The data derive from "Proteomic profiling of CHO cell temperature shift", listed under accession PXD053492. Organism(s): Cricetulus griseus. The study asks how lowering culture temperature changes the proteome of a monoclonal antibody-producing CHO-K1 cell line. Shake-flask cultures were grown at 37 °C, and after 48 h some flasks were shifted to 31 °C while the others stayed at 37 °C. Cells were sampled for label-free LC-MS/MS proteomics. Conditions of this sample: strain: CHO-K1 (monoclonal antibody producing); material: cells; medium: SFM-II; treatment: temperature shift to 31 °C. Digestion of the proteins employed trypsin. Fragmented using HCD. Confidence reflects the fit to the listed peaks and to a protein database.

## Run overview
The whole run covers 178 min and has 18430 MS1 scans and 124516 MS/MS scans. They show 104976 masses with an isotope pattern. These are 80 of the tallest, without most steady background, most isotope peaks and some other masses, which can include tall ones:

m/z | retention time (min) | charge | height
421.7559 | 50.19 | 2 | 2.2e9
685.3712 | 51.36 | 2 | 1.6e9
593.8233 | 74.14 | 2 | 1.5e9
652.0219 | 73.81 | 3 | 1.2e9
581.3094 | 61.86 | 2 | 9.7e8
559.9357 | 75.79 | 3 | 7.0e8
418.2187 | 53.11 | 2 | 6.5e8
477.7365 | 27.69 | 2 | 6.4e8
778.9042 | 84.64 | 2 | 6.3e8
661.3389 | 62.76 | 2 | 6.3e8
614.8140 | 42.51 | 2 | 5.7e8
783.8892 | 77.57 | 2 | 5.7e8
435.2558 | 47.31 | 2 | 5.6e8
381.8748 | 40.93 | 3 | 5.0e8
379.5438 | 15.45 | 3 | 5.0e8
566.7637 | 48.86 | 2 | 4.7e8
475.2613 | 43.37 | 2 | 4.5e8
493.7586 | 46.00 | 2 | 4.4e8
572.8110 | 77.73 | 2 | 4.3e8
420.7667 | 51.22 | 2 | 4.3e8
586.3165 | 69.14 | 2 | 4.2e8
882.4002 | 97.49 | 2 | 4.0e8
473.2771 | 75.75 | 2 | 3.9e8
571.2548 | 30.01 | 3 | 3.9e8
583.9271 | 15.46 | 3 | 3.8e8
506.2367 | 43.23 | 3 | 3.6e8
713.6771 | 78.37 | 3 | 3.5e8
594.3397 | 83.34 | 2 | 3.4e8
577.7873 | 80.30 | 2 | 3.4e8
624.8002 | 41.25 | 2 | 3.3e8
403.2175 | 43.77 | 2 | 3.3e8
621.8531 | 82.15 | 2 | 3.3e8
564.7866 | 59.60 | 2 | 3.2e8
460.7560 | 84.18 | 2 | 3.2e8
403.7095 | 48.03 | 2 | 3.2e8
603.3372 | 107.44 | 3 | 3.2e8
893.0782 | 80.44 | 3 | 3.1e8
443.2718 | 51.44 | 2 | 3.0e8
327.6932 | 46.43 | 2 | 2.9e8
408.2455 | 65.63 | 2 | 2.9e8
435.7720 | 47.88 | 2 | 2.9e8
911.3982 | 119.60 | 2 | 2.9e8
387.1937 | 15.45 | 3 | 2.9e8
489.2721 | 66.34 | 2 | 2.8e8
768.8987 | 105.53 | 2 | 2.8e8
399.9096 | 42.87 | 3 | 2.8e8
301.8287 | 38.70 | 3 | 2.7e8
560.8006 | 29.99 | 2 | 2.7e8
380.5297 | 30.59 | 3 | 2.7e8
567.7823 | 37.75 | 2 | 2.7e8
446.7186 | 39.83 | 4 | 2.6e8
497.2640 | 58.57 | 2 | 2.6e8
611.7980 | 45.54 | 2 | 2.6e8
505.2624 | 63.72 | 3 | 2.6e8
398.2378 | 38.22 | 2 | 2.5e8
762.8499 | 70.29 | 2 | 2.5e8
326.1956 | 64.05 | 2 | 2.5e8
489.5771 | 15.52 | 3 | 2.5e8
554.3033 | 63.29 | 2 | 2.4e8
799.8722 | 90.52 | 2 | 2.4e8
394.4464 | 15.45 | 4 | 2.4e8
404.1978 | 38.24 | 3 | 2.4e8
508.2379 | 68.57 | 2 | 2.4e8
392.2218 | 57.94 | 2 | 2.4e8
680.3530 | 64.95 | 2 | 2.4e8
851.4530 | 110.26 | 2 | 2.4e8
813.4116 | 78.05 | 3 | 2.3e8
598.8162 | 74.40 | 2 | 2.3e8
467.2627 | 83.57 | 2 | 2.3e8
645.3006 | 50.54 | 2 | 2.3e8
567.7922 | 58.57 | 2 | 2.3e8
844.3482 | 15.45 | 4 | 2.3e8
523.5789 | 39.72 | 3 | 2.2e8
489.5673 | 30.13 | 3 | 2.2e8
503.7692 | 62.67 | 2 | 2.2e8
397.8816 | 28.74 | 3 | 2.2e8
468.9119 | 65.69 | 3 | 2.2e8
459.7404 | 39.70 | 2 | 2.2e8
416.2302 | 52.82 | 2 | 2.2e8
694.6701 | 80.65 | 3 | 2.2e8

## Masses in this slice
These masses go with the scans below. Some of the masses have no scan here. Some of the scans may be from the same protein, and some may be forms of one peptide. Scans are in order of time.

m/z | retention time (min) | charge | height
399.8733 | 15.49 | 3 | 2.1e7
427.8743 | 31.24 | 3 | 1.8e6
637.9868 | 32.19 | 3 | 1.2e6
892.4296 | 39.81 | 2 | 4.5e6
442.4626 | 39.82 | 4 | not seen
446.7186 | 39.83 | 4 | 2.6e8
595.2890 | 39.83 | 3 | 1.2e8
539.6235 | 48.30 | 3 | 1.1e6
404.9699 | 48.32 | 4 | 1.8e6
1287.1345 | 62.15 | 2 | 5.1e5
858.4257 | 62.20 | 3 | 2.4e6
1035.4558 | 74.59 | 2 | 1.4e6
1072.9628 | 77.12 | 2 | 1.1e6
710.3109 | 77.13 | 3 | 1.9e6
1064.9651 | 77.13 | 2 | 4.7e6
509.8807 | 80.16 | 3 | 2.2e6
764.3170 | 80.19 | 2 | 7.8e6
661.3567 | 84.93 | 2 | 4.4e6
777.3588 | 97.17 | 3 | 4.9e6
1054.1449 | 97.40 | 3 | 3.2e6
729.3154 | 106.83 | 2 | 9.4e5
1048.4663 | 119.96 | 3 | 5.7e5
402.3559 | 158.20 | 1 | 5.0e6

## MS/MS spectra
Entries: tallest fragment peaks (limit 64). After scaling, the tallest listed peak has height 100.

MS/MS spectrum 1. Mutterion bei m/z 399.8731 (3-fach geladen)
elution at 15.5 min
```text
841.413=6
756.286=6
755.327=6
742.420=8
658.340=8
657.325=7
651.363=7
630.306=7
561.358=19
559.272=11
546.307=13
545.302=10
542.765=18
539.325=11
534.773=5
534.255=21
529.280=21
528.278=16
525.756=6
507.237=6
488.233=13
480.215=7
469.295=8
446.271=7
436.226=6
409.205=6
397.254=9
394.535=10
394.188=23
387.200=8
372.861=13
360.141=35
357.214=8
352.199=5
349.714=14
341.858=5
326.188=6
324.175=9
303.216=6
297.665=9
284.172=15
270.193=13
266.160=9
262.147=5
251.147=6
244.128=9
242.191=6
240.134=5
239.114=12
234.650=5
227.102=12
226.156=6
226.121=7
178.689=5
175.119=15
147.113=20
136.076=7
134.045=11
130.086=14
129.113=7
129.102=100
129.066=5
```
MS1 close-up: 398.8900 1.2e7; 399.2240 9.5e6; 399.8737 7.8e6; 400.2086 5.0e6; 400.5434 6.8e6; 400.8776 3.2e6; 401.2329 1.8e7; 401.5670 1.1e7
Proposed peptides:
  IKDPNAAKPED	0.99
Source protein: a variant or close relative of Calreticulin (CALR, Q8K3H7)
Fragment annotation: 360.141 (y3) | 534.255 (y10-NH3^2) | 542.765 (y10^2) | 488.233 (y4) | 559.272 (y5) | 134.045 (y1) | 357.214 (b3) | 630.306 (y6) | 841.413 (y8) | 242.191 (b2)

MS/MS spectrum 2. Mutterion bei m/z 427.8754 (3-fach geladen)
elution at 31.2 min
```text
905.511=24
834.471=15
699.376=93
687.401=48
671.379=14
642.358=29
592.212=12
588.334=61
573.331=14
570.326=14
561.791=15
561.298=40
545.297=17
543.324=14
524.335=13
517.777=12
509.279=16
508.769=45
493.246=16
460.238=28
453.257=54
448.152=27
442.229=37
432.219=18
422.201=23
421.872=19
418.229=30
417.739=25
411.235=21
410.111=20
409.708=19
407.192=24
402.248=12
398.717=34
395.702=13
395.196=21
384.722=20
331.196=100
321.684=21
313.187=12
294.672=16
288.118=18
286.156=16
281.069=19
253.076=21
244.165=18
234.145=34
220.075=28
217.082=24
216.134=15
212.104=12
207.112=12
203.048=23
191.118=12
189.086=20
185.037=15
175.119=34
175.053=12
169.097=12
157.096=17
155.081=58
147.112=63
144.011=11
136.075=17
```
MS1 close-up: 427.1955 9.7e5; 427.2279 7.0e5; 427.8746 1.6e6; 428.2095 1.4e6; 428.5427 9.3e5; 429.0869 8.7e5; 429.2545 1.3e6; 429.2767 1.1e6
Proposed peptides:
  C(cam)SEAFVKEPSK	0.99
Source protein: Carnitine O-palmitoyltransferase 2, mitochondrial (Cpt2, G3GTN3)
Fragment annotation: 331.196 (y3) | 147.112 (y1) | 588.334 (y5) | 453.257 (y8^2) | 687.401 (y6) | 508.769 (y9-H2O^2) | 561.298 (y10^2) | 442.229 (y4-H2O) | 234.145 (y2) | 460.238 (y4) | 220.075 (a2) | 448.152 (b4) | 417.739 (y7^2) | 905.511 (y8) | 217.082 (int SE) | 422.201 (precursor-NH3^3) | 189.086 (int SE-CO) | 421.872 (precursor-H2O^3) | 288.118 (int SEA) | 157.096 (y3-H2O^2) | 286.156 (y5-NH3^2) | 294.672 (y5^2) | 834.471 (y7) | 216.134 (y2-H2O) | 570.326 (y5-H2O) | 313.187 (y3-H2O) | 517.777 (y9^2)

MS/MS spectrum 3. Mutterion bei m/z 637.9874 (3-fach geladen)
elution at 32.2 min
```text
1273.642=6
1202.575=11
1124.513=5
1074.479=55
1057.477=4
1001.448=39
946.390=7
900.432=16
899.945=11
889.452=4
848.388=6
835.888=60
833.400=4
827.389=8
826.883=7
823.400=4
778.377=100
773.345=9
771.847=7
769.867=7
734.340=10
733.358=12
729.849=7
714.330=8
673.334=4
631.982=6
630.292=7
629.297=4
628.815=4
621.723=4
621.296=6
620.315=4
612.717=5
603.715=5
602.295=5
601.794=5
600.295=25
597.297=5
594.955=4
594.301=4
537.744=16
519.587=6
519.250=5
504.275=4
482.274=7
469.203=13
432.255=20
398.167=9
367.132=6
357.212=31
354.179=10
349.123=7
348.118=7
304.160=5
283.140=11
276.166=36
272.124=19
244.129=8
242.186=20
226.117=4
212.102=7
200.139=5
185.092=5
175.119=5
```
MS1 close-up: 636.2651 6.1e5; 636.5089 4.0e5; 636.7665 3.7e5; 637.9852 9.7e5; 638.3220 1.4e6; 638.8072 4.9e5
Proposed peptides: none found

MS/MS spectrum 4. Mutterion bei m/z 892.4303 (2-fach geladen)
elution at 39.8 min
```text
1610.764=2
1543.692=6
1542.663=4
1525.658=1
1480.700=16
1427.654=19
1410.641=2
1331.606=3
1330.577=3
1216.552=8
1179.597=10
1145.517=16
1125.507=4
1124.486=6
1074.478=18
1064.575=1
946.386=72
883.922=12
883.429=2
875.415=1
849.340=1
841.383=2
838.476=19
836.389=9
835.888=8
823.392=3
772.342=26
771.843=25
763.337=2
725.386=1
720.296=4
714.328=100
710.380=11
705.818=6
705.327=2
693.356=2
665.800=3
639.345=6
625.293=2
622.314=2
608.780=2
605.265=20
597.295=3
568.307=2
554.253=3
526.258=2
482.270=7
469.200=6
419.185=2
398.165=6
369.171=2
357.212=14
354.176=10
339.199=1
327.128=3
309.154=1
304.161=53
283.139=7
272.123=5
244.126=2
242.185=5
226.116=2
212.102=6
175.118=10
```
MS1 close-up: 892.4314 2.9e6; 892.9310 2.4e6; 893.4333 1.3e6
Compared with scan 1, this peptide measures about 586.25 Da heavier. Shared peaks include that scan's b2 and b3. Moved by the same mass: that scan's y1 to 720.296 (y5 here), y3 to 946.386 (y7 here), y4 to 1074.478 (y8 here), y5 to 1145.517 (y9 here), y6 to 1216.552 (y10 here).
Proposed peptides:
  IKDPNAAKPEDWDER	0.99
Source protein: a variant or close relative of Calreticulin (CALR, Q8K3H7)
Fragment annotation: 714.328 (y12^2) | 946.386 (y7) | 304.161 (y2) | 772.342 (y13^2+i) | 771.843 (y13^2) | 605.265 (y4) | 1427.654 (y12) | 838.476 (b8) | 1074.478 (y8) | 1480.700 (b13) | 1145.517 (y9) | 357.212 (b3) | 883.922 (precursor-NH3^2) | 710.380 (b7) | 354.176 (int PNAA) | 175.118 (y1) | 1179.597 (b11) | 836.389 (y14^2+i) | 1216.552 (y10) | 835.888 (y14^2) | 283.139 (int PNA) | 482.270 (int PNAAK) | 398.165 (int DPNA) | 639.345 (b6) | 212.102 (int PN) | 705.818 (y12-NH3^2) | 242.185 (b2) | 1542.663 (y13) | 720.296 (y5) | 665.800 (y11^2) | 327.128 (int DPN) | 608.780 (y10^2) | 883.429 (precursor-H2O^2) | 705.327 (y12-H2O^2) | 568.307 (b5) | 244.126 (int KD) | 419.185 (y3) | 693.356 (b7-NH3) | 622.314 (b6-NH3) | 1525.658 (y13-NH3) | 849.340 (y6) | 1064.575 (b10) | 339.199 (b3-H2O)

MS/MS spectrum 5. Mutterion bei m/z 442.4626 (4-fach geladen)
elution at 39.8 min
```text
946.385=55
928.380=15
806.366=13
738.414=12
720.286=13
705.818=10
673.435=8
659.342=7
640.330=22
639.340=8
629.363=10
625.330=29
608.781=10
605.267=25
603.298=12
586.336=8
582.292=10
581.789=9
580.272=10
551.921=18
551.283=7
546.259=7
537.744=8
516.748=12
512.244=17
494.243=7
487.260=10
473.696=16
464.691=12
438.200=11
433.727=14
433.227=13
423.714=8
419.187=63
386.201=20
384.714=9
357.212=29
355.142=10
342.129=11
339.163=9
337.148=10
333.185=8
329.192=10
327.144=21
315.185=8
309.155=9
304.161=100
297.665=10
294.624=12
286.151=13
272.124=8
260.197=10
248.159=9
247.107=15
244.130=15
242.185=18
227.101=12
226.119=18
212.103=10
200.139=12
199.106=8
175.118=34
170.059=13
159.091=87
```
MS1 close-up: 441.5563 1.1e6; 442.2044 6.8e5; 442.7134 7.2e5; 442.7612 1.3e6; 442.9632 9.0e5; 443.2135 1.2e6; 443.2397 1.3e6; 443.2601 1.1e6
Relative to scan 4, this peptide measures about 17.02 Da lighter. Recurring here: that scan's b3, y1, y2, y3, y4, y5, y7 and y10^2. Moved by the same mass, divided by the ion's charge: that scan's b5 to 551.283, y12^2 to 705.818.
Proposed peptides:
  IKDPN(-nh3)AAKPEDWDER	0.75
Source protein: a variant or close relative of Calreticulin (CALR, Q8K3H7), if the peptide is right
Fragment annotation: 304.161 (y2) | 159.091 (imm. W) | 419.187 (y3) | 946.385 (y7) | 175.118 (y1) | 357.212 (b3) | 605.267 (y4) | 551.921 (y14^3) | 242.185 (b2) | 473.696 (y7^2) | 928.380 (y7-H2O) | 244.130 (int KD) | 720.286 (y5) | 286.151 (y2-H2O) | 227.101 (int PE) | 464.691 (y7-H2O^2) | 294.624 (y4-NH3^2) | 200.139 (int AK) | 342.129 (int PED) | 438.200 (int KDPN(-nh3)) | 337.148 (int PN(-nh3)AA) | 705.818 (y12^2) | 582.292 (b11^2+i) | 608.781 (y10^2) | 581.789 (b11^2) | 537.744 (y8^2) | 199.106 (int PE-CO) | 551.283 (b5)

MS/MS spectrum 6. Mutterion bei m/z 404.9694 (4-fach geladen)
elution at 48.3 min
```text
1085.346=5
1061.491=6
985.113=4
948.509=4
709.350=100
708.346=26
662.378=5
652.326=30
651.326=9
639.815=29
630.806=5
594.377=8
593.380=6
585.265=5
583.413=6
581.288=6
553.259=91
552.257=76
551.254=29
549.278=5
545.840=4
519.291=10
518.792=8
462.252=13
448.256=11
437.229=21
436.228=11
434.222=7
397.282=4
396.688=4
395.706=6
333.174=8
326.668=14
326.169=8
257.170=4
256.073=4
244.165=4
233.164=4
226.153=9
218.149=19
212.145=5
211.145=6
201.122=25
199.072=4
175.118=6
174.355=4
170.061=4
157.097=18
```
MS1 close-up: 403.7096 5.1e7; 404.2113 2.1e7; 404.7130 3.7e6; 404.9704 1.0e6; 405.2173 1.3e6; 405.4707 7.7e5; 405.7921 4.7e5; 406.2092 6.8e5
Proposed peptides:
  IPKPSRDELFTDAK	0.99
Source protein: Carnitine O-palmitoyltransferase 2, mitochondrial (Cpt2, G3GTN3)
Fragment annotation: 639.815 (y11^2) | 201.122 (y2-NH3) | 218.149 (y2) | 462.252 (b8^2) | 519.291 (b9^2+i) | 518.792 (b9^2) | 333.174 (y3) | 434.222 (y4) | 581.288 (y5) | 211.145 (b2) | 630.806 (y11-H2O^2)

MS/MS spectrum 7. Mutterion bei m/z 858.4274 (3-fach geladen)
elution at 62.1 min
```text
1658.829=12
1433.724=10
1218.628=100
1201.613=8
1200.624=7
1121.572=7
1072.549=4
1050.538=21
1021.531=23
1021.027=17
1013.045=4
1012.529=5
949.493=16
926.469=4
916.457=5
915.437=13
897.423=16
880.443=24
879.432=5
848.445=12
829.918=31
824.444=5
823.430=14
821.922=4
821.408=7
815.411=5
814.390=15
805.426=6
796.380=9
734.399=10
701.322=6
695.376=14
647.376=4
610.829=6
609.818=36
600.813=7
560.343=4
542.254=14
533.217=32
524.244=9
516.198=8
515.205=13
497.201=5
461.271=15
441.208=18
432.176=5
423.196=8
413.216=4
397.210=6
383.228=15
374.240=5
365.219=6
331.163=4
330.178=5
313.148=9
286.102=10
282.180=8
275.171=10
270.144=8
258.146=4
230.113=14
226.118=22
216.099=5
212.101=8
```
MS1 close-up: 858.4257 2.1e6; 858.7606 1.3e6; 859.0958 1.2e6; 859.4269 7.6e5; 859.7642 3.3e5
Proposed peptides:
  DSTQTPAITPQSQPATTNSSVSVQK	0.99
Source protein: Carnitine O-palmitoyltransferase 2, mitochondrial (Cpt2, G3GTN3)
Fragment annotation: 1218.628 (y12) | 609.818 (y12^2) | 533.217 (b5) | 829.918 (y16^2) | 880.443 (y17^2) | 1021.531 (y20^2+i) | 226.118 (int PQ) | 1050.538 (y10) | 441.208 (int PQSQ) | 1021.027 (y20^2) | 897.423 (b9-H2O) | 949.493 (y9) | 814.390 (b8) | 461.271 (y4) | 383.228 (int TPAI) | 230.113 (int TQ) | 915.437 (b9) | 515.205 (b5-H2O) | 1658.829 (y16) | 848.445 (y8) | 286.102 (b3-H2O) | 1433.724 (y14) | 275.171 (y2) | 734.399 (y7) | 796.380 (b8-H2O) | 313.148 (int PQS) | 212.101 (int TQ-H2O) | 516.198 (b5-NH3) | 1201.613 (y12-NH3) | 270.144 (int TPA) | 282.180 (int PAI) | 600.813 (y12-H2O^2) | 1121.572 (y11) | 821.408 (y16-NH3^2) | 1200.624 (y12-H2O) | 374.240 (y3) | 216.099 (int QS) | 432.176 (b4) | 1012.529 (y20-NH3^2) | 647.376 (y6) | 258.146 (y2-NH3) | 331.163 (int TQT) | 560.343 (y5)

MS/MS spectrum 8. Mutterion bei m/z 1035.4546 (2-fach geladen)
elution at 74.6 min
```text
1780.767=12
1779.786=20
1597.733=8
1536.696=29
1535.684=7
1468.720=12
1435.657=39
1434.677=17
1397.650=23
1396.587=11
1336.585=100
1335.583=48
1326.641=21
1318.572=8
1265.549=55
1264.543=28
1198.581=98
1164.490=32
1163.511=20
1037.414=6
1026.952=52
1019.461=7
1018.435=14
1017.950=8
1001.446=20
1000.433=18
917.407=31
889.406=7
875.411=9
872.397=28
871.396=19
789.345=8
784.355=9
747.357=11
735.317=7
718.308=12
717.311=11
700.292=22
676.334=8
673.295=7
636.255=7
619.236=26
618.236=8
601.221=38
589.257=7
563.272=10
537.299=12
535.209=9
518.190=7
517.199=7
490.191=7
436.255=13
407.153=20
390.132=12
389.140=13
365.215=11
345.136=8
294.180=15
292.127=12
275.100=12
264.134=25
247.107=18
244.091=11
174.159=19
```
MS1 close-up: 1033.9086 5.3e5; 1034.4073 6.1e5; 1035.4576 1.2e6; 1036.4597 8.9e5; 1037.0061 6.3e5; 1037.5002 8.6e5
Proposed peptides:
  QYDQTVATYESC(cam)STAAFK	0.99
Source protein: Carnitine O-palmitoyltransferase 2, mitochondrial (Cpt2, G3GTN3)
Fragment annotation: 1026.952 (precursor-NH3^2) | 1335.583 (y12) | 1264.543 (y11) | 619.236 (b5-NH3) | 264.134 (a2) | 407.153 (b3) | 1163.511 (y10) | 871.396 (y8) | 1000.433 (y9) | 1434.677 (y13) | 294.180 (y2) | 389.140 (b3-H2O) | 436.255 (y4) | 292.127 (b2) | 718.308 (b6-NH3) | 275.100 (b2-NH3) | 537.299 (y5) | 390.132 (b3-NH3) | 365.215 (y3) | 717.311 (b6-H2O) | 784.355 (y7) | 535.209 (b4) | 789.345 (b7-NH3) | 618.236 (b5-H2O) | 1318.572 (y12-NH3) | 345.136 (int DQT) | 517.199 (b4-H2O) | 518.190 (b4-NH3) | 735.317 (b6) | 1535.684 (y14) | 636.255 (b5) | 889.406 (b8-H2O)

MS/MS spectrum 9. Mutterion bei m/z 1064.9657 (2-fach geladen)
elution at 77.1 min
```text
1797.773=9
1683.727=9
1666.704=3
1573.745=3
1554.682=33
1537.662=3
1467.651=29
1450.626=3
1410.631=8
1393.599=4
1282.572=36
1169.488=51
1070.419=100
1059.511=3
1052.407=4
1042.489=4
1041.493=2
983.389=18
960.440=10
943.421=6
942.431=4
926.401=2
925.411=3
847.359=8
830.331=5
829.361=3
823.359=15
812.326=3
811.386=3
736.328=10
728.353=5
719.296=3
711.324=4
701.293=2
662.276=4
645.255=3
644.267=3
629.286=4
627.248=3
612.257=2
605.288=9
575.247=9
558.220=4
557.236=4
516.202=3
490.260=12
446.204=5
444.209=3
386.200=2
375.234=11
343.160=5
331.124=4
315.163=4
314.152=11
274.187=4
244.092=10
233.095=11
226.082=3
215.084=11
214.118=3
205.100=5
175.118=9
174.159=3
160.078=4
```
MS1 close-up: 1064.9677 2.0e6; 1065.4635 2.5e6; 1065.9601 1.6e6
Proposed peptides:
  MTVNESGQLVSC(cam)SMDDTVR	0.99
Source protein: WD repeat-containing protein 1 (Wdr1, A0A9J7EYX9)
Fragment annotation: 1070.419 (y9) | 1169.488 (y10) | 1282.572 (y11) | 1554.682 (y14) | 1467.651 (y13) | 983.389 (y8) | 823.359 (y7) | 490.260 (y4) | 375.234 (y3) | 233.095 (b2) | 314.152 (b3-H2O) | 215.084 (b2-H2O) | 736.328 (y6) | 244.092 (int NE) | 960.440 (b9) | 605.288 (y5) | 1683.727 (y15) | 175.118 (y1) | 575.247 (b5) | 1797.773 (y16) | 1410.631 (y12) | 847.359 (b8) | 943.421 (b9-NH3) | 446.204 (b4) | 830.331 (b8-NH3) | 205.100 (a2) | 343.160 (int VNE) | 942.431 (b9-H2O) | 557.236 (b5-H2O) | 331.124 (int NES) | 558.220 (b5-NH3) | 662.276 (b6) | 274.187 (y2) | 1052.407 (y9-H2O) | 315.163 (int TVN) | 1042.489 (b10-NH3) | 1393.599 (b13) | 644.267 (b6-H2O) | 214.118 (int VN) | 719.296 (b7) | 1537.662 (y14-NH3) | 1450.626 (y13-NH3) | 1059.511 (b10) | 444.209 (int TVNE) | 226.082 (int NE-H2O) | 645.255 (b6-NH3) | 1666.704 (y15-NH3) | 701.293 (b7-H2O) | 386.200 (int SGQL) | 1041.493 (b10-H2O)

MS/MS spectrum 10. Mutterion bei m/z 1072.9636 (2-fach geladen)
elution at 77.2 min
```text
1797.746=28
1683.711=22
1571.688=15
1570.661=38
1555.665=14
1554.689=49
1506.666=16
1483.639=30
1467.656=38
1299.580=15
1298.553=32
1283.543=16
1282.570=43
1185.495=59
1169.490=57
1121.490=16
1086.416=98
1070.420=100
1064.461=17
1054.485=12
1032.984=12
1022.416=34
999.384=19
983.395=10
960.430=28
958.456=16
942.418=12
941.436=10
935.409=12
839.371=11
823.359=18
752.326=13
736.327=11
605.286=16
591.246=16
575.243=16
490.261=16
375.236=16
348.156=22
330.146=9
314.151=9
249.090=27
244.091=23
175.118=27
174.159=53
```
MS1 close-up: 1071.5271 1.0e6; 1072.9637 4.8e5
Against scan 9, the neutral mass is about 16.00 Da heavier. Shared peaks include scan 9's y8, y9, y10, y11, y13, y14, y15 and y16. Moved by the same mass: scan 9's b2 to 249.090, b5 to 591.246.
Proposed peptides:
  M(ox)TVNESGQLVSC(cam)SMDDTVR	0.99
Source protein: WD repeat-containing protein 1 (Wdr1, A0A9J7EYX9)
Fragment annotation: 1070.420 (y9) | 1169.490 (y10) | 1554.689 (y14) | 1282.570 (y11) | 1467.656 (y13) | 1797.746 (y16) | 175.118 (y1) | 249.090 (b2) | 244.091 (int NE) | 1683.711 (y15) | 348.156 (b3) | 823.359 (y7) | 1064.461 (precursor-NH3^2) | 591.246 (b5) | 605.286 (y5) | 375.236 (y3) | 490.261 (y4) | 736.327 (y6) | 983.395 (y8) | 330.146 (b3-H2O)

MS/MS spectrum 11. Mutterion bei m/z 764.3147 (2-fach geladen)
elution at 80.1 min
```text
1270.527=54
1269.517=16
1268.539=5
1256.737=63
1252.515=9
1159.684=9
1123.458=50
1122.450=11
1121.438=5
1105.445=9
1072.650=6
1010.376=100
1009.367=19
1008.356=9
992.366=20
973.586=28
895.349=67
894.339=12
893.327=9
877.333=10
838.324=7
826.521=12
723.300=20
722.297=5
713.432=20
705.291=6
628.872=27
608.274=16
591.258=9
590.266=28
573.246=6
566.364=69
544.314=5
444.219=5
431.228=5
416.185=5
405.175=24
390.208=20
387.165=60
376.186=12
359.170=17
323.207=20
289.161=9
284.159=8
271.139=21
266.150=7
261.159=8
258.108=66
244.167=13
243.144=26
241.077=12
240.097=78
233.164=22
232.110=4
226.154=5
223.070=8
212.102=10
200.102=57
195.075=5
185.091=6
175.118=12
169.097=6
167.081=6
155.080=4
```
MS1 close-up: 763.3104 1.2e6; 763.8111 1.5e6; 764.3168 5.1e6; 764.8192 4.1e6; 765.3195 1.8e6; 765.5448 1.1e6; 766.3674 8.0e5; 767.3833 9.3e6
Proposed peptides:
  EQFLDGDDW(diox)TNR	0.90
Source protein: Calreticulin (CALR, Q8K3H7)
Fragment annotation: 1010.376 (y8) | 240.097 (b2-H2O) | 895.349 (y7) | 258.108 (b2) | 387.165 (b3-H2O) | 1270.527 (y10) | 1123.458 (y9) | 590.266 (y4-H2O) | 405.175 (b3) | 233.164 (int FL-CO) | 723.300 (y5) | 992.366 (y8-H2O) | 390.208 (y3) | 608.274 (y4) | 376.186 (int FLD) | 175.118 (y1) | 241.077 (b2-NH3) | 877.333 (y7-H2O) | 289.161 (y2) | 1105.445 (y9-H2O) | 1252.515 (y10-H2O) | 261.159 (int FL) | 838.324 (y6) | 705.291 (y5-H2O)

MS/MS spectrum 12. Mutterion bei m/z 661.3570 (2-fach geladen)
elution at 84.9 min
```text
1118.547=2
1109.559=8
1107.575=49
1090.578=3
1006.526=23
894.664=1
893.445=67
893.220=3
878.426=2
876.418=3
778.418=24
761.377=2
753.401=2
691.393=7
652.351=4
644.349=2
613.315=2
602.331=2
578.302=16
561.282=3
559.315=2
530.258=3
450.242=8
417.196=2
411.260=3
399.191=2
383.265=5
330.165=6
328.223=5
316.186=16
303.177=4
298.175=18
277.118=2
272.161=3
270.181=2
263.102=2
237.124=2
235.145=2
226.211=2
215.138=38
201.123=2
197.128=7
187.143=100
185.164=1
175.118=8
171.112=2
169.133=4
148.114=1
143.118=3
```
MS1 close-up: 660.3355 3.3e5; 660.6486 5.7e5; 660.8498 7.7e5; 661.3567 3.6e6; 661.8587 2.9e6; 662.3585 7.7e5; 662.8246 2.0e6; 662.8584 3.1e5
Proposed peptides:
  TLTIDSIQFQR	0.99
Source protein: Carnitine O-palmitoyltransferase 2, mitochondrial (Cpt2, G3GTN3)
Fragment annotation: 187.143 (a2) | 893.445 (y7) | 1107.575 (y9) | 215.138 (b2) | 778.418 (y6) | 1006.526 (y8) | 298.175 (b3-H2O) | 316.186 (b3) | 578.302 (y4) | 450.242 (y3) | 175.118 (y1) | 197.128 (b2-H2O) | 691.393 (y5) | 330.165 (int TID) | 328.223 (int LTI) | 652.351 (precursor-H2O^2) | 303.177 (y2) | 561.282 (y4-NH3) | 411.260 (b4-H2O) | 876.418 (y7-NH3) | 417.196 (int TIDS) | 201.123 (int SI) | 613.315 (b6-H2O)

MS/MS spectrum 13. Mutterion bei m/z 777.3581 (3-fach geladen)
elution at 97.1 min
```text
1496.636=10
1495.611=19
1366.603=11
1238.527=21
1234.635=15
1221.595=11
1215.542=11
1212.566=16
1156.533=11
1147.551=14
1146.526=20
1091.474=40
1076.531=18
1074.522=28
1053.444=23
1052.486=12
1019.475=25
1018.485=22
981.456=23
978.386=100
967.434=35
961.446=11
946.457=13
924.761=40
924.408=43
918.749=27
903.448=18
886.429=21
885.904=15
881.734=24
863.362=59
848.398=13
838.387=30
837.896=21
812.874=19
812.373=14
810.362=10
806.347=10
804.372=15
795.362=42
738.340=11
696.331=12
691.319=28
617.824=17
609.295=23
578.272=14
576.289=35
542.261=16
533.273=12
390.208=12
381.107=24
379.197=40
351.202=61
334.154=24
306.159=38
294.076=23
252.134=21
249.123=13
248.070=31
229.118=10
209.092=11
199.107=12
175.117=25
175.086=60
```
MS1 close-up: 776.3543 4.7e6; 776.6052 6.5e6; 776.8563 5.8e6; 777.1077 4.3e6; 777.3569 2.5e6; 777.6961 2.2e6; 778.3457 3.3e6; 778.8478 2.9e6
Proposed peptides:
  EPAVYFKEQFLDGDDWTNR	0.99
Source protein: Calreticulin (CALR, Q8K3H7)
Fragment annotation: 978.386 (y8) | 863.362 (y7) | 379.197 (b4-H2O) | 1091.474 (y9) | 576.289 (y4) | 967.434 (y15^2) | 691.319 (y5) | 1074.522 (b9-H2O) | 175.117 (y1) | 1238.527 (y10) | 812.874 (y13^2+i) | 542.261 (b5-H2O) | 885.904 (y14^2) | 812.373 (y13^2) | 946.457 (b8-H2O) | 533.273 (int FKEQ) | 199.107 (a2) | 390.208 (y3) | 1052.486 (y17^2) | 209.092 (b2-H2O) | 1221.595 (b10-H2O) | 1366.603 (y11) | 806.347 (y6)

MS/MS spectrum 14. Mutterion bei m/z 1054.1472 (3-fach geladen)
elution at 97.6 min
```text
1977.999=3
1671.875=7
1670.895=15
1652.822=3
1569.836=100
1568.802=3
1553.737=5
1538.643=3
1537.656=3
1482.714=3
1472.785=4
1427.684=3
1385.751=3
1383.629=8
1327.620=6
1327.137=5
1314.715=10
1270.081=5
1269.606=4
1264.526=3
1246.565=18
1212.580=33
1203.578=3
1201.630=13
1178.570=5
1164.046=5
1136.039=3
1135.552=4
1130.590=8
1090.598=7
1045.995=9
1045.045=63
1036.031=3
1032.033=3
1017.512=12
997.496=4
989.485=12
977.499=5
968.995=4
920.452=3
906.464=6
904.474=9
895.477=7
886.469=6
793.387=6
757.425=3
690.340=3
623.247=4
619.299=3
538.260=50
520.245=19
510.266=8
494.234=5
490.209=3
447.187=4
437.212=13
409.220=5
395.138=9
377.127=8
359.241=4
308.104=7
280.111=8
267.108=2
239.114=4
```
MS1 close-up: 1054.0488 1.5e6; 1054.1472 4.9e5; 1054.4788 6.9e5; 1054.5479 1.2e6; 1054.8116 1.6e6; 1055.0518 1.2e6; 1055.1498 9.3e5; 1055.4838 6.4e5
Proposed peptides:
  C(cam)FSIDNPGYEPEVVAVHPGGDMVAVGGSDGK	0.99
Source protein: WD repeat-containing protein 1 (Wdr1, A0A9J7EYX9)
Fragment annotation: 1212.580 (y25^2) | 520.245 (y6) | 1246.565 (y14) | 989.485 (y21^2) | 395.138 (b3) | 377.127 (b3-H2O) | 280.111 (a2) | 1383.629 (y15) | 308.104 (b2) | 1327.137 (y27^2) | 1164.046 (y24^2) | 1553.737 (y17) | 447.187 (int PGYE) | 1269.606 (y26^2) | 623.247 (b5) | 1135.552 (y23^2) | 1977.999 (y21) | 690.340 (y8) | 920.452 (y10) | 619.299 (y7) | 1482.714 (y16) | 1203.578 (y25-H2O^2) | 490.209 (b4-H2O) | 1652.822 (y18)

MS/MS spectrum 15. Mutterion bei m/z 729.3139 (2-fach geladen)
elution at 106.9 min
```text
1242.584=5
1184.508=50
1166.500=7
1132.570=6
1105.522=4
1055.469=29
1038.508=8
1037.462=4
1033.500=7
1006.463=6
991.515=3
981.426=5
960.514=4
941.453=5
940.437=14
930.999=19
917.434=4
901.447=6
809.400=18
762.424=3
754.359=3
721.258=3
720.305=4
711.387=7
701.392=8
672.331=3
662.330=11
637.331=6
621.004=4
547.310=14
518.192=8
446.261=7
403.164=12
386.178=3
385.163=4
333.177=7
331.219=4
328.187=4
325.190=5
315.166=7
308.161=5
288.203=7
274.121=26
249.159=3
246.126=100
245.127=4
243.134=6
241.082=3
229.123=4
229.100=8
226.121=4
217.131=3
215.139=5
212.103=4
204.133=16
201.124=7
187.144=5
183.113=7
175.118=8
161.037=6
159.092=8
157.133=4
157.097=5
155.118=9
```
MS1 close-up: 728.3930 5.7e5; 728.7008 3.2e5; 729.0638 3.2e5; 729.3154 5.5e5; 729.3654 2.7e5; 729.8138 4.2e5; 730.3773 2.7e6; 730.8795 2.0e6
Proposed peptides:
  C(cam)LEDMFDTLEGK	0.99
Source protein: Carnitine O-palmitoyltransferase 2, mitochondrial (Cpt2, G3GTN3)
Fragment annotation: 246.126 (a2) | 1184.508 (y10) | 1055.469 (y9) | 274.121 (b2) | 809.400 (y7) | 204.133 (y2) | 547.310 (y5) | 940.437 (y8) | 403.164 (b3) | 662.330 (y6) | 518.192 (b4) | 333.177 (y3) | 446.261 (y4) | 315.166 (y3-H2O) | 1166.500 (y10-H2O) | 243.134 (int LE) | 215.139 (int TL) | 187.144 (int TL-CO) | 1037.462 (y9-H2O) | 720.305 (precursor-H2O^2)

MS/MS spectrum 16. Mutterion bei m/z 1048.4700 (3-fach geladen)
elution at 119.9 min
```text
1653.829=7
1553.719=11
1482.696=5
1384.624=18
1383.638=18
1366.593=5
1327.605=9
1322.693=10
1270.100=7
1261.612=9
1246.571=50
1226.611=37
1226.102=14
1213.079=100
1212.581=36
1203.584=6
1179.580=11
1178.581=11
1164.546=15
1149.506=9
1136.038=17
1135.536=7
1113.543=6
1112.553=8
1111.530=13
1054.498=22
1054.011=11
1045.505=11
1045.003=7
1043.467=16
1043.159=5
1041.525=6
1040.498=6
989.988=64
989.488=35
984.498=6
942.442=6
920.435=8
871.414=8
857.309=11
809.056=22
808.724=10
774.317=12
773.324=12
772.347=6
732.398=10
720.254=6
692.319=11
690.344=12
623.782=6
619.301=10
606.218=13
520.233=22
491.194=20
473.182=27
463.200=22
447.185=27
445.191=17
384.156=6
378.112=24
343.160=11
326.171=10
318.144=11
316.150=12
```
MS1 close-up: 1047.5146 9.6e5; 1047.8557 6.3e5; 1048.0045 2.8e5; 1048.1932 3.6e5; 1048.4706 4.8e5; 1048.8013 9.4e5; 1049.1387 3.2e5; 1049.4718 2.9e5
Against scan 14, this peptide measures about 17.03 Da lighter. Recurring here: that scan's y10, y14, y15, y16, y17, y21^2, y23^2 and y25^2. Moved by the same mass: scan 14's b3 to 378.112, b5 to 606.218.
Proposed peptides:
  C(pyrocam)FSIDNPGYEPEVVAVHPGGDMVAVGGSDGK	0.70
Source protein: WD repeat-containing protein 1 (Wdr1, A0A9J7EYX9), if the peptide is right
Fragment annotation: 1213.079 (y25^2+i) | 989.988 (y21^2+i) | 1246.571 (y14) | 1212.581 (y25^2) | 989.488 (y21^2) | 473.182 (b4-H2O) | 447.185 (int PGYE) | 378.112 (b3) | 520.233 (y6) | 463.200 (a4) | 491.194 (b4) | 1383.638 (y15) | 1136.038 (y23^2+i) | 606.218 (b5) | 690.344 (y8) | 316.150 (int SID) | 1553.719 (y17) | 1045.505 (y22-NH3^2) | 318.144 (int PGY) | 1054.011 (y22^2) | 343.160 (int IDN) | 692.319 (y15^2) | 857.309 (b8-NH3) | 326.171 (int PEV) | 619.301 (y7) | 1149.506 (y13) | 920.435 (y10) | 1135.536 (y23^2) | 1045.003 (y22-H2O^2) | 623.782 (y14^2) | 1203.584 (y25-H2O^2) | 720.254 (b6) | 1482.696 (y16) | 1366.593 (y15-NH3)

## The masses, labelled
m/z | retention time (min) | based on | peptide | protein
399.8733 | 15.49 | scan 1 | IKDPNAAKPED | a variant or close relative of CALR
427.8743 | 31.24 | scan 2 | C(cam)SEAFVKEPSK | Cpt2
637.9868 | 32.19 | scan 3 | unknown | -
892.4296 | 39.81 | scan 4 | IKDPNAAKPEDWDER | a variant or close relative of CALR
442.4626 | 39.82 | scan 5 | IKDPN(-nh3)AAKPEDWDER (uncertain) | a variant or close relative of CALR, if the peptide is right
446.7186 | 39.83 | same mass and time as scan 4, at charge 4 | IKDPNAAKPEDWDER | a variant or close relative of CALR
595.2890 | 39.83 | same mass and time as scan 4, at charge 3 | IKDPNAAKPEDWDER | a variant or close relative of CALR
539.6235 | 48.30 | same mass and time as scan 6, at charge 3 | IPKPSRDELFTDAK | Cpt2
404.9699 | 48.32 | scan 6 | IPKPSRDELFTDAK | Cpt2
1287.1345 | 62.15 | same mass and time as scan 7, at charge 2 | DSTQTPAITPQSQPATTNSSVSVQK | Cpt2
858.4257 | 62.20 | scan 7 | DSTQTPAITPQSQPATTNSSVSVQK | Cpt2
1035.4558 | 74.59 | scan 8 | QYDQTVATYESC(cam)STAAFK | Cpt2
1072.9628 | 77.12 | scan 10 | M(ox)TVNESGQLVSC(cam)SMDDTVR | Wdr1
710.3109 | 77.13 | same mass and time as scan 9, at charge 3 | MTVNESGQLVSC(cam)SMDDTVR | Wdr1
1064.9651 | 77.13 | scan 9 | MTVNESGQLVSC(cam)SMDDTVR | Wdr1
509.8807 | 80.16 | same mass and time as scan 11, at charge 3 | EQFLDGDDW(diox)TNR | CALR
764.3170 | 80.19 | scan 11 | EQFLDGDDW(diox)TNR | CALR
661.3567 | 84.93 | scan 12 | TLTIDSIQFQR | Cpt2
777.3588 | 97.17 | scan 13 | EPAVYFKEQFLDGDDWTNR | CALR
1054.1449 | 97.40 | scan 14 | C(cam)FSIDNPGYEPEVVAVHPGGDMVAVGGSDGK | Wdr1
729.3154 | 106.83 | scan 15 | C(cam)LEDMFDTLEGK | Cpt2
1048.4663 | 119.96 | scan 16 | C(pyrocam)FSIDNPGYEPEVVAVHPGGDMVAVGGSDGK (uncertain) | Wdr1, if the peptide is right
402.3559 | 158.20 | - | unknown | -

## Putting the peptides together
- Scans 1, 4, 11 and 13: 4 peptides of Calreticulin (CALR, Q8K3H7) or of its close relatives. Scan 5 may belong here too.
- Scans 2, 6, 7, 8, 12 and 15: 6 peptides of Carnitine O-palmitoyltransferase 2, mitochondrial (Cpt2, G3GTN3). These scans cover residues 227-240, 391-415, 441-451, 479-496, 513-523 and 644-655 of its 659 residues.
- Scans 9, 10 and 14: 2 peptides of WD repeat-containing protein 1 (Wdr1, A0A9J7EYX9). These scans cover residues 371-389 and 438-468 of its 606 residues. Scan 16 may belong here too.